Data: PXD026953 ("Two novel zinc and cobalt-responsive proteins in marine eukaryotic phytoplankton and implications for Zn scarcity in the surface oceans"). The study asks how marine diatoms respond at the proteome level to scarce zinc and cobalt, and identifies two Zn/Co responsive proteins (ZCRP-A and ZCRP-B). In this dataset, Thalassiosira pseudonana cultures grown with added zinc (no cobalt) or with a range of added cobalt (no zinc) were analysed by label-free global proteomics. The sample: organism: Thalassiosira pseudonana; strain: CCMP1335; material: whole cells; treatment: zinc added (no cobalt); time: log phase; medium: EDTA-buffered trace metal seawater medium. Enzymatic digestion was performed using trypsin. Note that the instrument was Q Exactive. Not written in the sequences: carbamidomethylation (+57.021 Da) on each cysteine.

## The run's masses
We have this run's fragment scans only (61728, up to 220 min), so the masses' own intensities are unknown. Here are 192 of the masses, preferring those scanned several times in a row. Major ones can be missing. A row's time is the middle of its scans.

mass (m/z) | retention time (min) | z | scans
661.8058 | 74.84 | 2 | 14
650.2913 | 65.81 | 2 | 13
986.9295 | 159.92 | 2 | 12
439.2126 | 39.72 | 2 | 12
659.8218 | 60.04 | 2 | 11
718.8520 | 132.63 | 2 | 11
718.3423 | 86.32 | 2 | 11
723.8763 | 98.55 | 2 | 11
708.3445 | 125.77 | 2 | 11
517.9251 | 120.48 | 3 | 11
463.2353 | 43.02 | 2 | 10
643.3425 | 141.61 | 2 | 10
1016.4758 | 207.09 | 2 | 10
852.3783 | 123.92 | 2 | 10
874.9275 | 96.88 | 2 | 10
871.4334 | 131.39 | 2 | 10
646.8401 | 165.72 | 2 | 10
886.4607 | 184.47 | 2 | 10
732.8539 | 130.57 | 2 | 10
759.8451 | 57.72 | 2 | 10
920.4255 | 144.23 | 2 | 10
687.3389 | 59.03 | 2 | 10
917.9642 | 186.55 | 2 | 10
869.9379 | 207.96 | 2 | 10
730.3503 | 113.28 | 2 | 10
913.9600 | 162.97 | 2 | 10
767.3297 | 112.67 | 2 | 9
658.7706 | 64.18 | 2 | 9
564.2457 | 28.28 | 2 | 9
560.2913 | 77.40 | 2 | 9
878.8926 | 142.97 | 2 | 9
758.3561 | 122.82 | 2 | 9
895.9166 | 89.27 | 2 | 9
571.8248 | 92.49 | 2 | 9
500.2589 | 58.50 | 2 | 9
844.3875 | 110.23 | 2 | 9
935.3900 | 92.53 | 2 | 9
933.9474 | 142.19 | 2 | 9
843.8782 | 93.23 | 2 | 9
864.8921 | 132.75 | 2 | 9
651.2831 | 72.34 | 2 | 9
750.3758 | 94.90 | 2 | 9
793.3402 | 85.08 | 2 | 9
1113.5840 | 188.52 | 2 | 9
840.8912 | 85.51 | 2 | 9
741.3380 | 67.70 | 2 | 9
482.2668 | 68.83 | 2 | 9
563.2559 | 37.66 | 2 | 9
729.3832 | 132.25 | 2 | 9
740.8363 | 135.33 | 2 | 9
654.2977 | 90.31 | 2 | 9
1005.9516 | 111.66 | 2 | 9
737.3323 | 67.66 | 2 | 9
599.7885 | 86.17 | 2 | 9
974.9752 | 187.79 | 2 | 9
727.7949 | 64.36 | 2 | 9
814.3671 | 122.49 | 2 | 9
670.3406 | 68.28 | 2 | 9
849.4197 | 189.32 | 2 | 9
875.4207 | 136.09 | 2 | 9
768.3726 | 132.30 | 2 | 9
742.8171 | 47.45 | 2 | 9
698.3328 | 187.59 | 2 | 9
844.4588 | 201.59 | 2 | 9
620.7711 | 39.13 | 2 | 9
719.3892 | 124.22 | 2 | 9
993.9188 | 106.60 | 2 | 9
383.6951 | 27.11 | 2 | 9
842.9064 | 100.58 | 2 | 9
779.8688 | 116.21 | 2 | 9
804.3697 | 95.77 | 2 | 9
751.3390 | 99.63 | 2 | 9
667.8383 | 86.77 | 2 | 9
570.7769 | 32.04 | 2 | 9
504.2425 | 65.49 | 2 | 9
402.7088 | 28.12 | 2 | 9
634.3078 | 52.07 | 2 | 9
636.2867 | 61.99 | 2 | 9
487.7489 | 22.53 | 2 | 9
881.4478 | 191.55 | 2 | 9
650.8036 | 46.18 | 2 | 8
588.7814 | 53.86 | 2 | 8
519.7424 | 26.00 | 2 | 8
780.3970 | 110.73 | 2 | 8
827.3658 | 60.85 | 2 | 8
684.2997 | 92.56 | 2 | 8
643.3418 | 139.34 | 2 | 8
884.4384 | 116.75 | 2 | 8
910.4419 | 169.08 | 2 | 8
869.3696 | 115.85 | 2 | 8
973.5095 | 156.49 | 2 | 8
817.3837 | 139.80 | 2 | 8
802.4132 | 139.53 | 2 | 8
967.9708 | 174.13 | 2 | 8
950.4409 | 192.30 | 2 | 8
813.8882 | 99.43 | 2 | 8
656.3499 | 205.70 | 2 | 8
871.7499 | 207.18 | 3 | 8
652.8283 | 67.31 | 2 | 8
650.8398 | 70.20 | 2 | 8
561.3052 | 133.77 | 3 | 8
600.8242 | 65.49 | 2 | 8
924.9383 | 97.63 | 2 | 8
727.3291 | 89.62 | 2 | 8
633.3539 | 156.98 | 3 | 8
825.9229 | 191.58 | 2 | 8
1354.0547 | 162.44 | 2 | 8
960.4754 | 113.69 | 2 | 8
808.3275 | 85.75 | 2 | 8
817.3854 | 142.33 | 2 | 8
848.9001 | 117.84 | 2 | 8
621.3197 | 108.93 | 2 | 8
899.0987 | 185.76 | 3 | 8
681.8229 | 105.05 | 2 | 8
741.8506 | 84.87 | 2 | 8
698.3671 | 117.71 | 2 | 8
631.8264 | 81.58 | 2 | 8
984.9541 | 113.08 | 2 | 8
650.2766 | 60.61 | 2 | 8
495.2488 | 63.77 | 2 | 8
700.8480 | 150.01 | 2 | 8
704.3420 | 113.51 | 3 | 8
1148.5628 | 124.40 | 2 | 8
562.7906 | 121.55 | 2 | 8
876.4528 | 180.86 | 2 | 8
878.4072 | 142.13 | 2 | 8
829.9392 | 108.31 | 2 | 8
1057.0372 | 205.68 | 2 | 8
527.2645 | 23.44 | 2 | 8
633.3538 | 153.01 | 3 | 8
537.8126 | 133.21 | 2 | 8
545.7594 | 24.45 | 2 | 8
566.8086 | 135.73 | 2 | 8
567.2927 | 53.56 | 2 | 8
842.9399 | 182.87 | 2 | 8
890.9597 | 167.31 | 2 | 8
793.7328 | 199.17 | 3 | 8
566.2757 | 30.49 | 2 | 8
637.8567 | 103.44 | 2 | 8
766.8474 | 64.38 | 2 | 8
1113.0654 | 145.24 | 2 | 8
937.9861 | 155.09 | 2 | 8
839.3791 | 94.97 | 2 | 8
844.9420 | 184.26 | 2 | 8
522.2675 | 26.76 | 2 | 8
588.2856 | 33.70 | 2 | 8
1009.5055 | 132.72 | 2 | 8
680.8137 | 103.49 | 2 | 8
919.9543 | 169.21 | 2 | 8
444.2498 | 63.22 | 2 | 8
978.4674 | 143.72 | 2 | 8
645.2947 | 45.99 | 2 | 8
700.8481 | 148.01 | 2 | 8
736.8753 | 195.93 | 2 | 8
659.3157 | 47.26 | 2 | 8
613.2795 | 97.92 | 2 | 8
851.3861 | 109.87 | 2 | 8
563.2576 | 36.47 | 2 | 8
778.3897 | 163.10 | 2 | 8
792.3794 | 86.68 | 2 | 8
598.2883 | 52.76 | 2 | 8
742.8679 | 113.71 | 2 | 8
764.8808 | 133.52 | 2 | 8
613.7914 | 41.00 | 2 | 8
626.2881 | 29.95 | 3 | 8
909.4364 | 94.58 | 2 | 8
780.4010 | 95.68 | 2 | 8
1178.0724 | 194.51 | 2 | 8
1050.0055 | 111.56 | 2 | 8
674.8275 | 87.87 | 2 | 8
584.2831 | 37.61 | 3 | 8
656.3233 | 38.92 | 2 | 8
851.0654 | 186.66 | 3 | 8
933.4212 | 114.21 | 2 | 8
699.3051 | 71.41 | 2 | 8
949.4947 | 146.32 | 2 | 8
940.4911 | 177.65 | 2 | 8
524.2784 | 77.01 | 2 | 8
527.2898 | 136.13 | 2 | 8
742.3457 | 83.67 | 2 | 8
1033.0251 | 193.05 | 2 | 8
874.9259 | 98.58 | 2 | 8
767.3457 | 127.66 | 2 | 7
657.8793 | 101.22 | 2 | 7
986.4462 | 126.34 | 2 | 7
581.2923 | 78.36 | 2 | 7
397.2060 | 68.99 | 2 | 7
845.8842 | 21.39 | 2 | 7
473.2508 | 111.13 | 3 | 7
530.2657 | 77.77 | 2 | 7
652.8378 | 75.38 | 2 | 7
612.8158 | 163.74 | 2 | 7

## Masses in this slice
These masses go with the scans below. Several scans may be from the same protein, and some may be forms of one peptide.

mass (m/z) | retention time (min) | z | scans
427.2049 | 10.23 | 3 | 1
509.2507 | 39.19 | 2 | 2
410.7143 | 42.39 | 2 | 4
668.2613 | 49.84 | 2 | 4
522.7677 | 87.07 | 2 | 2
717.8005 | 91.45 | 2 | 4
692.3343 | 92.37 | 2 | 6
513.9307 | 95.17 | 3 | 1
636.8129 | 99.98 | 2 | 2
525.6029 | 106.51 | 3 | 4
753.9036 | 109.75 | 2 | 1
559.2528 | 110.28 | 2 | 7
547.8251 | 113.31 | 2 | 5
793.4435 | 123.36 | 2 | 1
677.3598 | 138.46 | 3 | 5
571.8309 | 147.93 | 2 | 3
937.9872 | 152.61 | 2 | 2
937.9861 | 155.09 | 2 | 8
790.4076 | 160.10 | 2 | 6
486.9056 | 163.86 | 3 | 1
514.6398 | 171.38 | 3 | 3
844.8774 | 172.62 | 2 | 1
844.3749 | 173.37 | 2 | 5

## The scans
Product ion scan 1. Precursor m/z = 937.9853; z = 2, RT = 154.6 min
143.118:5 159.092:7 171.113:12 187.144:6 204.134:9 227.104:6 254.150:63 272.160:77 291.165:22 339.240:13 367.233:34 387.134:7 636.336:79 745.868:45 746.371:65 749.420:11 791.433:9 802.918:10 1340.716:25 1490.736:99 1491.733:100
Match: GLTIPECQQVLPTFSGK (confidence 90%)
Peak annotations:
y(2)	204.134
y(3)	291.165
y(6)	636.336
y(7)	749.420
y(13)	1490.736
y(13)(2+)	745.868
b(2)	171.113
b(3)	272.160
b(3)-H2O	254.150
b(4)-H2O	367.233
a(2)	143.118
internal-PE	227.104
internal-PEC	387.134
y(13)(2+) 13C	746.371
y(13) 13C	1491.733

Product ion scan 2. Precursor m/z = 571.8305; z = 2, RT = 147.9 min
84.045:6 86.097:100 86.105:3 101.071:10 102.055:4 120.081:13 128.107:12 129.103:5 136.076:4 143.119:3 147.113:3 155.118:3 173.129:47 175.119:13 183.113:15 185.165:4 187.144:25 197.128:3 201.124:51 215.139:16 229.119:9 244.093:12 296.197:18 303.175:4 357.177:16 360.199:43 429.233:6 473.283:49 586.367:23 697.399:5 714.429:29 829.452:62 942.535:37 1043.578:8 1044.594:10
Match: VTIDQLIGGAR (confidence 99%)
Peak annotations:
y(1)	175.119
y(3)	303.175
y(4)	360.199
y(5)	473.283
y(6)	586.367
y(7)	714.429
y(8)	829.452
y(9)	942.535
y(10)	1043.578
b(2)	201.124
b(4)	429.233
y(7)-NH3	697.399
b(2)-H2O	183.113
b(3)-H2O	296.197
a(2)	173.129
internal-TI-CO	187.144
internal-TI-H2O	197.128
internal-TI	215.139
internal-ID	229.119
internal-DQ	244.093
internal-IDQ	357.177
immonium Q-NH3	84.045
immonium L/I	86.097
immonium Q	101.071

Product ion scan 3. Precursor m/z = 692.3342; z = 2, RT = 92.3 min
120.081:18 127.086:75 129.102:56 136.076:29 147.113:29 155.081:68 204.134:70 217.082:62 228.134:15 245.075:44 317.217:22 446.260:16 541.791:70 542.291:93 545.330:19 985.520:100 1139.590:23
Match: DEGPPDEVVEIGK (confidence 99%)
Peak annotations:
y(1)	147.113
y(2)	204.134
y(3)	317.217
y(4)	446.260
y(5)	545.330
y(9)	985.520
y(10)(2+)	541.791
y(11)	1139.590
b(2)	245.075
y(1)-H2O	129.102
a(2)	217.082
internal-GP-CO	127.086
internal-GP	155.081
y(10)(2+) 13C	542.291

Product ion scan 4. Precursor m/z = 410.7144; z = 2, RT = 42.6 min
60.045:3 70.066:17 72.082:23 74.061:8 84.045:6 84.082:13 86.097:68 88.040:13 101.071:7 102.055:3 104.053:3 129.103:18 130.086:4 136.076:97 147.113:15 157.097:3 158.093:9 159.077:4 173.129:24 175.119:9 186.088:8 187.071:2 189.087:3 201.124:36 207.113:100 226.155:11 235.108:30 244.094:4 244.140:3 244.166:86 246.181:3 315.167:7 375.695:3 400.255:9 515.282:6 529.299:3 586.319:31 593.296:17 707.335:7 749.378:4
Match: AYADGVPK (confidence 99%)
Peak annotations:
y(1)	147.113
y(2)	244.166
y(4)	400.255
y(5)	515.282
y(6)	586.319
y(7)	749.378
b(2)	235.108
y(1)-H2O	129.103
y(1)-NH3	130.086
y(2)-H2O	226.155
a(2)	207.113
internal-GV	157.097
internal-AD-CO	159.077
internal-AD	187.071
internal-ADG	244.094
immonium P	70.066
immonium V	72.082
immonium K-NH3	84.082
immonium D	88.040
immonium Y	136.076

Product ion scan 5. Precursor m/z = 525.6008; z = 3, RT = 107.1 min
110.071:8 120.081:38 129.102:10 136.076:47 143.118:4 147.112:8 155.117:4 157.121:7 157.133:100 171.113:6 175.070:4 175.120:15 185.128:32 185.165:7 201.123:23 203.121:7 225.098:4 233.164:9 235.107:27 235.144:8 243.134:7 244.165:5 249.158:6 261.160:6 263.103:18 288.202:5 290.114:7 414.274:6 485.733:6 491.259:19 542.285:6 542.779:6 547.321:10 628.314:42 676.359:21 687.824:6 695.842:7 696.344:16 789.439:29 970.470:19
Match: AIGSYLDNLHSSAAR (confidence 90%)
Peak annotations:
y(1)	175.120
y(5)	491.259
y(6)	628.314
y(9)	970.470
y(9)(2+)	485.733
y(10)(2+)	542.285
y(13)(2+)	695.842
b(2)	185.128
b(10)(2+)	542.779
a(2)	157.133
internal-IG-CO	143.118
internal-IG	171.113
internal-HS	225.098
immonium H	110.071
immonium Y	136.076

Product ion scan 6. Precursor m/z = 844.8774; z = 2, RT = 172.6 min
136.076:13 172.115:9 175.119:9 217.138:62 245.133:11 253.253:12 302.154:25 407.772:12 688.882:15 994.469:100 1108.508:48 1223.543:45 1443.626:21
Match: MLGYDNPSFDELMR selected as M+1 (confidence 90%)
Peak annotations:
y(1)	175.119
y(8)	994.469
y(9)	1108.508
y(10)	1223.543
y(12)	1443.626
b(2)	245.133
b(3)	302.154
a(2)	217.138
immonium Y	136.076

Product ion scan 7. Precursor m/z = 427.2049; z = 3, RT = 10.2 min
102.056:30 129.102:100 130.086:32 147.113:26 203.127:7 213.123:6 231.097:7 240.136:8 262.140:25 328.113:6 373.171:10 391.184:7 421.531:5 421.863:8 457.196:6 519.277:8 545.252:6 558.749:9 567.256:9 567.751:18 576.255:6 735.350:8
Match: KEESASEKEDK (confidence 99%)
Peak annotations:
y(1)	147.113
y(2)	262.140
y(3)	391.184
y(4)	519.277
y(6)	735.350
y(10)(2+)	576.255
b(5)	545.252
b(10)(2+)	567.256
y(1)-H2O	129.102
y(1)-NH3	130.086
y(3)-H2O	373.171
y(10)-NH3(2+)	567.751
b(2)-H2O	240.136
b(4)-NH3	457.196
precursor-NH3(3+)	421.531
immonium E	102.056
precursor-NH3(3+) 13C	421.863

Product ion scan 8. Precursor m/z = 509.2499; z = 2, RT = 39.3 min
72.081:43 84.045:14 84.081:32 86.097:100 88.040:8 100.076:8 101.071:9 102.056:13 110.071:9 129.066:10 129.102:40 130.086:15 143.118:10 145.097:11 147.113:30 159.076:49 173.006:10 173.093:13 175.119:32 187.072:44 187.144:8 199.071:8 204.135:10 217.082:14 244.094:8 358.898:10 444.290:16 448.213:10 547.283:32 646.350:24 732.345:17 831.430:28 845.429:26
Match: DAGGAVVDSAR (confidence 99%)
Peak annotations:
y(1)	175.119
y(4)	448.213
y(5)	547.283
y(6)	646.350
y(9)	831.430
b(2)	187.072
b(3)	244.094
a(1)	88.040
a(2)	159.076
immonium V	72.081

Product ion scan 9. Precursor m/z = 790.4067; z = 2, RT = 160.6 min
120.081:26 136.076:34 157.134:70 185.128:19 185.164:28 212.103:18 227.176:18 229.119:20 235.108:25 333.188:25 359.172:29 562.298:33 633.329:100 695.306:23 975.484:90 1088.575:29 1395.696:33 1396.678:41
Match: AIGSYLDNLASAASAR (confidence 90%)
Peak annotations:
y(3)	333.188
y(6)	562.298
y(7)	633.329
y(10)	975.484
y(11)	1088.575
y(14)	1395.696
b(2)	185.128
a(2)	157.134
internal-LD	229.119
immonium Y	136.076

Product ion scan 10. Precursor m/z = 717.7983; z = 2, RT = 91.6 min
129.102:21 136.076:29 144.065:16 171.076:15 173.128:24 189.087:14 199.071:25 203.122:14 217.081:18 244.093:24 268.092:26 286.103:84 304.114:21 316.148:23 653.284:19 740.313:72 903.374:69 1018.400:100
Match: DTSLDYSGNFCR (confidence 99%)
Peak annotations:
y(5)	653.284
y(6)	740.313
y(7)	903.374
y(8)	1018.400
b(2)	217.081
b(3)	304.114
b(2)-H2O	199.071
b(3)-H2O	286.103
a(2)	189.087
internal-SLD	316.148
immonium Y	136.076

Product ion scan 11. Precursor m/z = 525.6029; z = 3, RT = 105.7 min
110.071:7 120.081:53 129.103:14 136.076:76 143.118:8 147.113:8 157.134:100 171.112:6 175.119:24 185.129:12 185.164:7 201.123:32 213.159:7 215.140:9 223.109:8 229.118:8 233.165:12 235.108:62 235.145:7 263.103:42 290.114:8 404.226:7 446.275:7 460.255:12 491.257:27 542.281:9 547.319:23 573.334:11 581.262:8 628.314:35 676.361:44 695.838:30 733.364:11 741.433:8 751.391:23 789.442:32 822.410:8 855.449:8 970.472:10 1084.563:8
Same precursor as scan 5. The peaks in common include that scan's b(2), y(1), y(5), y(6), y(9), y(10)(2+) and y(13)(2+).
Match: AIGSYLDNLHSSAAR (confidence 99%)
Peak annotations:
y(1)	175.119
y(4)	404.226
y(5)	491.257
y(6)	628.314
y(8)	855.449
y(9)	970.472
y(10)(2+)	542.281
y(13)(2+)	695.838
b(2)	185.129
a(2)	157.134
internal-IG-CO	143.118
internal-IG	171.112
internal-LD-CO	201.123
internal-LD	229.118
immonium H	110.071
immonium Y	136.076

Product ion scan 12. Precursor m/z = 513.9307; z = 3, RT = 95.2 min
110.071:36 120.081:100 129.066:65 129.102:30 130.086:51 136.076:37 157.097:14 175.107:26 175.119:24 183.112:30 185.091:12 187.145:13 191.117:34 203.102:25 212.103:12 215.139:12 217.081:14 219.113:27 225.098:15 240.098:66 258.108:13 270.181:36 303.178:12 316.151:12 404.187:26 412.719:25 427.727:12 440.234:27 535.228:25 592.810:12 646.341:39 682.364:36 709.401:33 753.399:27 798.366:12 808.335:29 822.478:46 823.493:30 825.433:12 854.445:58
Match: EQVDTLTAELHQR (confidence 99%)
Peak annotations:
y(1)	175.119
y(2)	303.178
y(3)	440.234
y(5)	682.364
y(6)	753.399
y(7)	854.445
y(7)(2+)	427.727
b(2)	258.108
b(2)-H2O	240.098
internal-VDT	316.151
immonium H	110.071

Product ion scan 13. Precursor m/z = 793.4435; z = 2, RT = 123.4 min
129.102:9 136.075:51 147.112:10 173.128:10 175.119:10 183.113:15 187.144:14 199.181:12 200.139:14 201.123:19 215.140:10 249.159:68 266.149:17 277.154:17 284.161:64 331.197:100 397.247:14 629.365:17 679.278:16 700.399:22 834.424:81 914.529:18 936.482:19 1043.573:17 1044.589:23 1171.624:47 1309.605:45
Match: VTTLQETLAAQVPSK (confidence 99%)
Peak annotations:
y(1)	147.112
y(3)	331.197
y(6)	629.365
y(7)	700.399
y(9)	914.529
y(10)	1043.573
y(11)	1171.624
b(2)	201.123
y(1)-H2O	129.102
b(2)-H2O	183.113
b(3)-H2O	284.161
b(4)-H2O	397.247
a(2)	173.128
internal-TL-CO	187.144
internal-TL	215.140

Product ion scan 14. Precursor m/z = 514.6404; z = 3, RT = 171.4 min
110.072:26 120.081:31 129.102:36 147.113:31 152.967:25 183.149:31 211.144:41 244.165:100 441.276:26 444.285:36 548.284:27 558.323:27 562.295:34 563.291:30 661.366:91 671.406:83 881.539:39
Match: LPDHVVPLLNSLPK (confidence 99%)
Peak annotations:
y(1)	147.113
y(2)	244.165
y(4)	444.285
y(5)	558.323
y(6)	671.406
y(8)	881.539
y(8)(2+)	441.276
b(2)	211.144
b(5)	562.295
b(6)	661.366
y(1)-H2O	129.102
a(2)	183.149
internal-PDHVV	548.284
immonium H	110.072

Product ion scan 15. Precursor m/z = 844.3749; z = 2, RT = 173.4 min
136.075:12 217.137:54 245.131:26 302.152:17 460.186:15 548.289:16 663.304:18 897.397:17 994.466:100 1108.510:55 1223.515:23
Match: MLGYDNPSFDELMR (confidence 99%)
Peak annotations:
y(4)	548.289
y(5)	663.304
y(7)	897.397
y(8)	994.466
y(9)	1108.510
y(10)	1223.515
b(2)	245.131
b(3)	302.152
a(2)	217.137
immonium Y	136.075

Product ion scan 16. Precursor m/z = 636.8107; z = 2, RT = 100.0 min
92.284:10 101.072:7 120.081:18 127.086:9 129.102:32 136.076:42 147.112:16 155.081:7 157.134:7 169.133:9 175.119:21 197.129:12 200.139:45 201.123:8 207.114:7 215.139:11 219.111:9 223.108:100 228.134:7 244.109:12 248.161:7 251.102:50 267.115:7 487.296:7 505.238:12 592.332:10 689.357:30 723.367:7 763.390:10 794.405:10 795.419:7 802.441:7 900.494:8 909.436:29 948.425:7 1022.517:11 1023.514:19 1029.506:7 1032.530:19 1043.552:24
Match: SYLDAMSTGVTK (confidence 99%)
Peak annotations:
y(1)	147.112
y(2)	248.161
y(6)	592.332
y(7)	723.367
y(8)	794.405
y(9)	909.436
y(10)	1022.517
b(2)	251.102
y(1)-H2O	129.102
y(5)-H2O	487.296
a(2)	223.108
internal-VT	201.123
immonium Y	136.076

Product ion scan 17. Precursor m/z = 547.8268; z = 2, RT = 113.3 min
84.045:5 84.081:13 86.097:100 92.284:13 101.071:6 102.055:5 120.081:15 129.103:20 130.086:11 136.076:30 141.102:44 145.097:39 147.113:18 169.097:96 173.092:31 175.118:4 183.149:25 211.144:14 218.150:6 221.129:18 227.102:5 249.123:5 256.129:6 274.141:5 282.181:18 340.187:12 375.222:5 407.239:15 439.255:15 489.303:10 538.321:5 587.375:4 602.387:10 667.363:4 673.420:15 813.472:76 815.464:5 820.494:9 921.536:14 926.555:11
Match: APLPELVVEK (confidence 99%)
Peak annotations:
y(1)	147.113
y(3)	375.222
y(5)	587.375
y(7)	813.472
y(7)(2+)	407.239
y(8)	926.555
b(2)	169.097
b(3)	282.181
y(1)-H2O	129.103
y(1)-NH3	130.086
a(2)	141.102
internal-PL-CO	183.149
internal-PL	211.144
internal-PE	227.102
internal-LPE	340.187
internal-PELV	439.255
internal-PELVV	538.321
internal-PELVVE	667.363
immonium E-H2O	84.045
immonium K-NH3	84.081
immonium L/I	86.097
immonium E	102.055
Likely also present: TATFAIGTLAK [z=2] - b(2) 173.092, y(2) 218.150, b(3) 274.141, y(5) 489.303, y(6) 602.387, y(7) 673.420, y(8) 820.494, y(9) 921.536

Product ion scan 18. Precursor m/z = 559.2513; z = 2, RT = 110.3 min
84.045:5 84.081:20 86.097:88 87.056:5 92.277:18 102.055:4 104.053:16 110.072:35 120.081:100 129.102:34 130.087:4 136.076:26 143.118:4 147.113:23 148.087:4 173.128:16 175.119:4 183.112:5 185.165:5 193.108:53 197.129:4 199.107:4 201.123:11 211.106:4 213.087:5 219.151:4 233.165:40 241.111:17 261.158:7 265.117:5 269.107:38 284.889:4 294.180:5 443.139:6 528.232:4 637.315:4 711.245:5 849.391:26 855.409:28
Match: HMPDDDLFK (confidence 99%)
Peak annotations:
y(1)	147.113
y(2)	294.180
y(5)	637.315
y(7)	849.391
b(2)	269.107
b(6)	711.245
y(1)-H2O	129.102
y(1)-NH3	130.087
a(2)	241.111
internal-PD	213.087
internal-LF-CO	233.165
internal-LF	261.158
internal-PDDD	443.139
immonium K-NH3	84.081
immonium L/I	86.097
immonium M	104.053
immonium H	110.072
immonium F	120.081

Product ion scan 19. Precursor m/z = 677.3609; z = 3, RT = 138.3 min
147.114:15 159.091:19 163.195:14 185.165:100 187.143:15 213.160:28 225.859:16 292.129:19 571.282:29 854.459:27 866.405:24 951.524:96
Match: IVDTIYQVM(ox)PGILTEHGK (confidence 90%)
Peak annotations:
y(1)	147.114
y(5)	571.282
y(9)	951.524
b(2)	213.160
a(2)	185.165
internal-YQ	292.129

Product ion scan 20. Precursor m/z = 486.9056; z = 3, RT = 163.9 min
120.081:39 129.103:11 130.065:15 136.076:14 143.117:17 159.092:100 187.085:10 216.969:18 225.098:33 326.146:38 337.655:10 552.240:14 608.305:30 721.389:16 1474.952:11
Match: SHTPEWLENFAK (confidence 90%)
Peak annotations:
y(5)	608.305
y(6)	721.389
b(2)	225.098
b(3)	326.146
b(5)	552.240
y(1)-H2O	129.103
immonium F	120.081
immonium W	159.092

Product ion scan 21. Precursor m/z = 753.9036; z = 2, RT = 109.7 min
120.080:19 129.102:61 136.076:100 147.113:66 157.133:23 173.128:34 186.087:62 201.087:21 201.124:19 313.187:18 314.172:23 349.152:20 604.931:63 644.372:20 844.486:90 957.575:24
Match: ANYEAITVANVAAAK selected as M+1 (confidence 90%)
Peak annotations:
y(1)	147.113
y(7)	644.372
y(9)	844.486
y(10)	957.575
b(2)	186.087
b(3)	349.152
y(1)-H2O	129.102
y(2)-NH3	201.124
internal-EA	201.087
internal-VAAA	313.187
internal-EAI	314.172
immonium Y	136.076

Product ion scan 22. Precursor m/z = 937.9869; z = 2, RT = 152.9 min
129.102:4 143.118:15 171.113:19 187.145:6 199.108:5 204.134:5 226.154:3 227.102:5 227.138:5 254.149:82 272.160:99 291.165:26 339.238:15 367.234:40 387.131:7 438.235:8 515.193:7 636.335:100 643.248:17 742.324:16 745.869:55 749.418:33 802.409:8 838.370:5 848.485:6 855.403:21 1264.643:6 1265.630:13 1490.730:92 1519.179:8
The same precursor as scan 1, but 2 min earlier. The peaks in common include scan 1's b(2), b(3), y(2), y(3), y(6), y(7), y(13) and y(13)(2+).
Match: GLTIPECQQVLPTFSGK (confidence 99%)
Peak annotations:
y(2)	204.134
y(3)	291.165
y(4)	438.235
y(6)	636.335
y(7)	749.418
y(8)	848.485
y(11)	1264.643
y(13)	1490.730
y(13)(2+)	745.869
y(14)(2+)	802.409
b(2)	171.113
b(3)	272.160
y(1)-H2O	129.102
b(3)-H2O	254.149
b(4)-H2O	367.234
a(2)	143.118
internal-PT	199.108
internal-PE	227.102
internal-PEC	387.131
internal-PECQ	515.193
internal-PECQQ	643.248
internal-PECQQV	742.324

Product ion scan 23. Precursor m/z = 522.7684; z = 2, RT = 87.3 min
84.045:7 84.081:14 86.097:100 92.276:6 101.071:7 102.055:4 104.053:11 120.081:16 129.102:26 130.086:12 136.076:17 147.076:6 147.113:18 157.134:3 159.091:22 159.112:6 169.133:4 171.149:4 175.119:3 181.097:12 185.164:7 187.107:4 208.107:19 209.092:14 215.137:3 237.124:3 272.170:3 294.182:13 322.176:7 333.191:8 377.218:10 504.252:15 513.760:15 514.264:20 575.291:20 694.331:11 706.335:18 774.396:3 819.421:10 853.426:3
Match: QPIMAGNWK (confidence 99%)
Peak annotations:
y(1)	147.113
y(2)	333.191
y(4)	504.252
y(5)	575.291
y(6)	706.335
y(7)	819.421
y(1)-H2O	129.102
y(1)-NH3	130.086
b(2)-H2O	208.107
b(2)-NH3	209.092
b(3)-NH3	322.176
b(7)-H2O	694.331
a(1)	101.071
precursor-H2O(2+)	513.760
precursor-NH3(2+)	514.264
immonium Q-NH3	84.045
immonium K-NH3	84.081
immonium L/I	86.097
immonium M	104.053
immonium W	159.091

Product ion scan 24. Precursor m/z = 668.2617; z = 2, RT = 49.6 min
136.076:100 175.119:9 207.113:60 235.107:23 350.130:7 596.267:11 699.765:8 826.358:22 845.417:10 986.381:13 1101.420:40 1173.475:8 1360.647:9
Match: YADCTEEEYR (confidence 99%)
Peak annotations:
y(1)	175.119
y(4)	596.267
y(6)	826.358
y(7)	986.381
y(8)	1101.420
b(2)	235.107
a(2)	207.113
immonium Y	136.076

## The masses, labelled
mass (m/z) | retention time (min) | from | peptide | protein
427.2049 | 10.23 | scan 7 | KEESASEKEDK | Cathepsin propeptide inhibitor domain-containing protein (B8BZA2)
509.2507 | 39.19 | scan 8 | DAGGAVVDSAR | RPN1
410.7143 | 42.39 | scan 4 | AYADGVPK | CSN1
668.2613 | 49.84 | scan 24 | YADCTEEEYR | Cathepsin propeptide inhibitor domain-containing protein (B8BZA2)
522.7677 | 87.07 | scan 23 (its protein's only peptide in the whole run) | QPIMAGNWK | Triosephosphate isomerase (A0A7S0Y804) (rests on one peptide)
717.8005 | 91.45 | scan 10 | DTSLDYSGNFCR | CSN1
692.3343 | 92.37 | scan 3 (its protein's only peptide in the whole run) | DEGPPDEVVEIGK | H/ACA ribonucleoprotein complex subunit (B8BZE8) (rests on one peptide)
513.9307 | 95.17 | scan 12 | EQVDTLTAELHQR | CSN1
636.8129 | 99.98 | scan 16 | SYLDAMSTGVTK | Diatom pyrenoid component 2 domain-containing protein (B8BRY1)
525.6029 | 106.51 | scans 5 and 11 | AIGSYLDNLHSSAAR | Diatom pyrenoid component 2 domain-containing protein (B8BRY1)
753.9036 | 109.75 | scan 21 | ANYEAITVANVAAAK selected as M+1 | Cathepsin propeptide inhibitor domain-containing protein (B8BZA2)
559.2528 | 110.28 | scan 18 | HMPDDDLFK | CSN1
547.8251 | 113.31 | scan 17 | APLPELVVEK | Cathepsin propeptide inhibitor domain-containing protein (B8BZA2)
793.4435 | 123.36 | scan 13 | VTTLQETLAAQVPSK | CSN1
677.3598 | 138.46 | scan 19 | IVDTIYQVM(ox)PGILTEHGK | CSN1
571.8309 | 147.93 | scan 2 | VTIDQLIGGAR | CSN1
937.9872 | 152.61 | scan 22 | GLTIPECQQVLPTFSGK | CSN1
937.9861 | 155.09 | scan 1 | GLTIPECQQVLPTFSGK | CSN1
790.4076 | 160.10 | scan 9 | AIGSYLDNLASAASAR | Diatom pyrenoid component 2 domain-containing protein (B8BRY1)
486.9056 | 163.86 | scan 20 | SHTPEWLENFAK | CSN1
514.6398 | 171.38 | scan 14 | LPDHVVPLLNSLPK | CSN1
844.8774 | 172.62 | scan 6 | MLGYDNPSFDELMR selected as M+1 | CSN1
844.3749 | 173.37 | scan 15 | MLGYDNPSFDELMR | CSN1

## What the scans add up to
- Scans 1, 2, 4, 6, 10, 12, 13, 14, 15, 18, 19, 20 and 22: 11 peptides of Citrate synthase (CSN1, B8CEG2, Thalassiosira pseudonana). These scans cover residues 31-45, 64-74, 96-112, 136-148, 152-165, 189-196, 234-259, 373-399 and 457-468 of its 473 residues.
- Scans 5, 9, 11 and 16: 3 peptides of Diatom pyrenoid component 2 domain-containing protein (THAPSDRAFT_1786, B8BRY1, Thalassiosira pseudonana). These scans cover residues 189-200, 480-495 and 790-804 of its 978 residues.
- Scans 7, 17, 21 and 24: 4 peptides of Cathepsin propeptide inhibitor domain-containing protein (THAPSDRAFT_4439, B8BZA2, Thalassiosira pseudonana). These scans cover residues 81-95, 263-272, 279-288 and 458-468 of its 998 residues.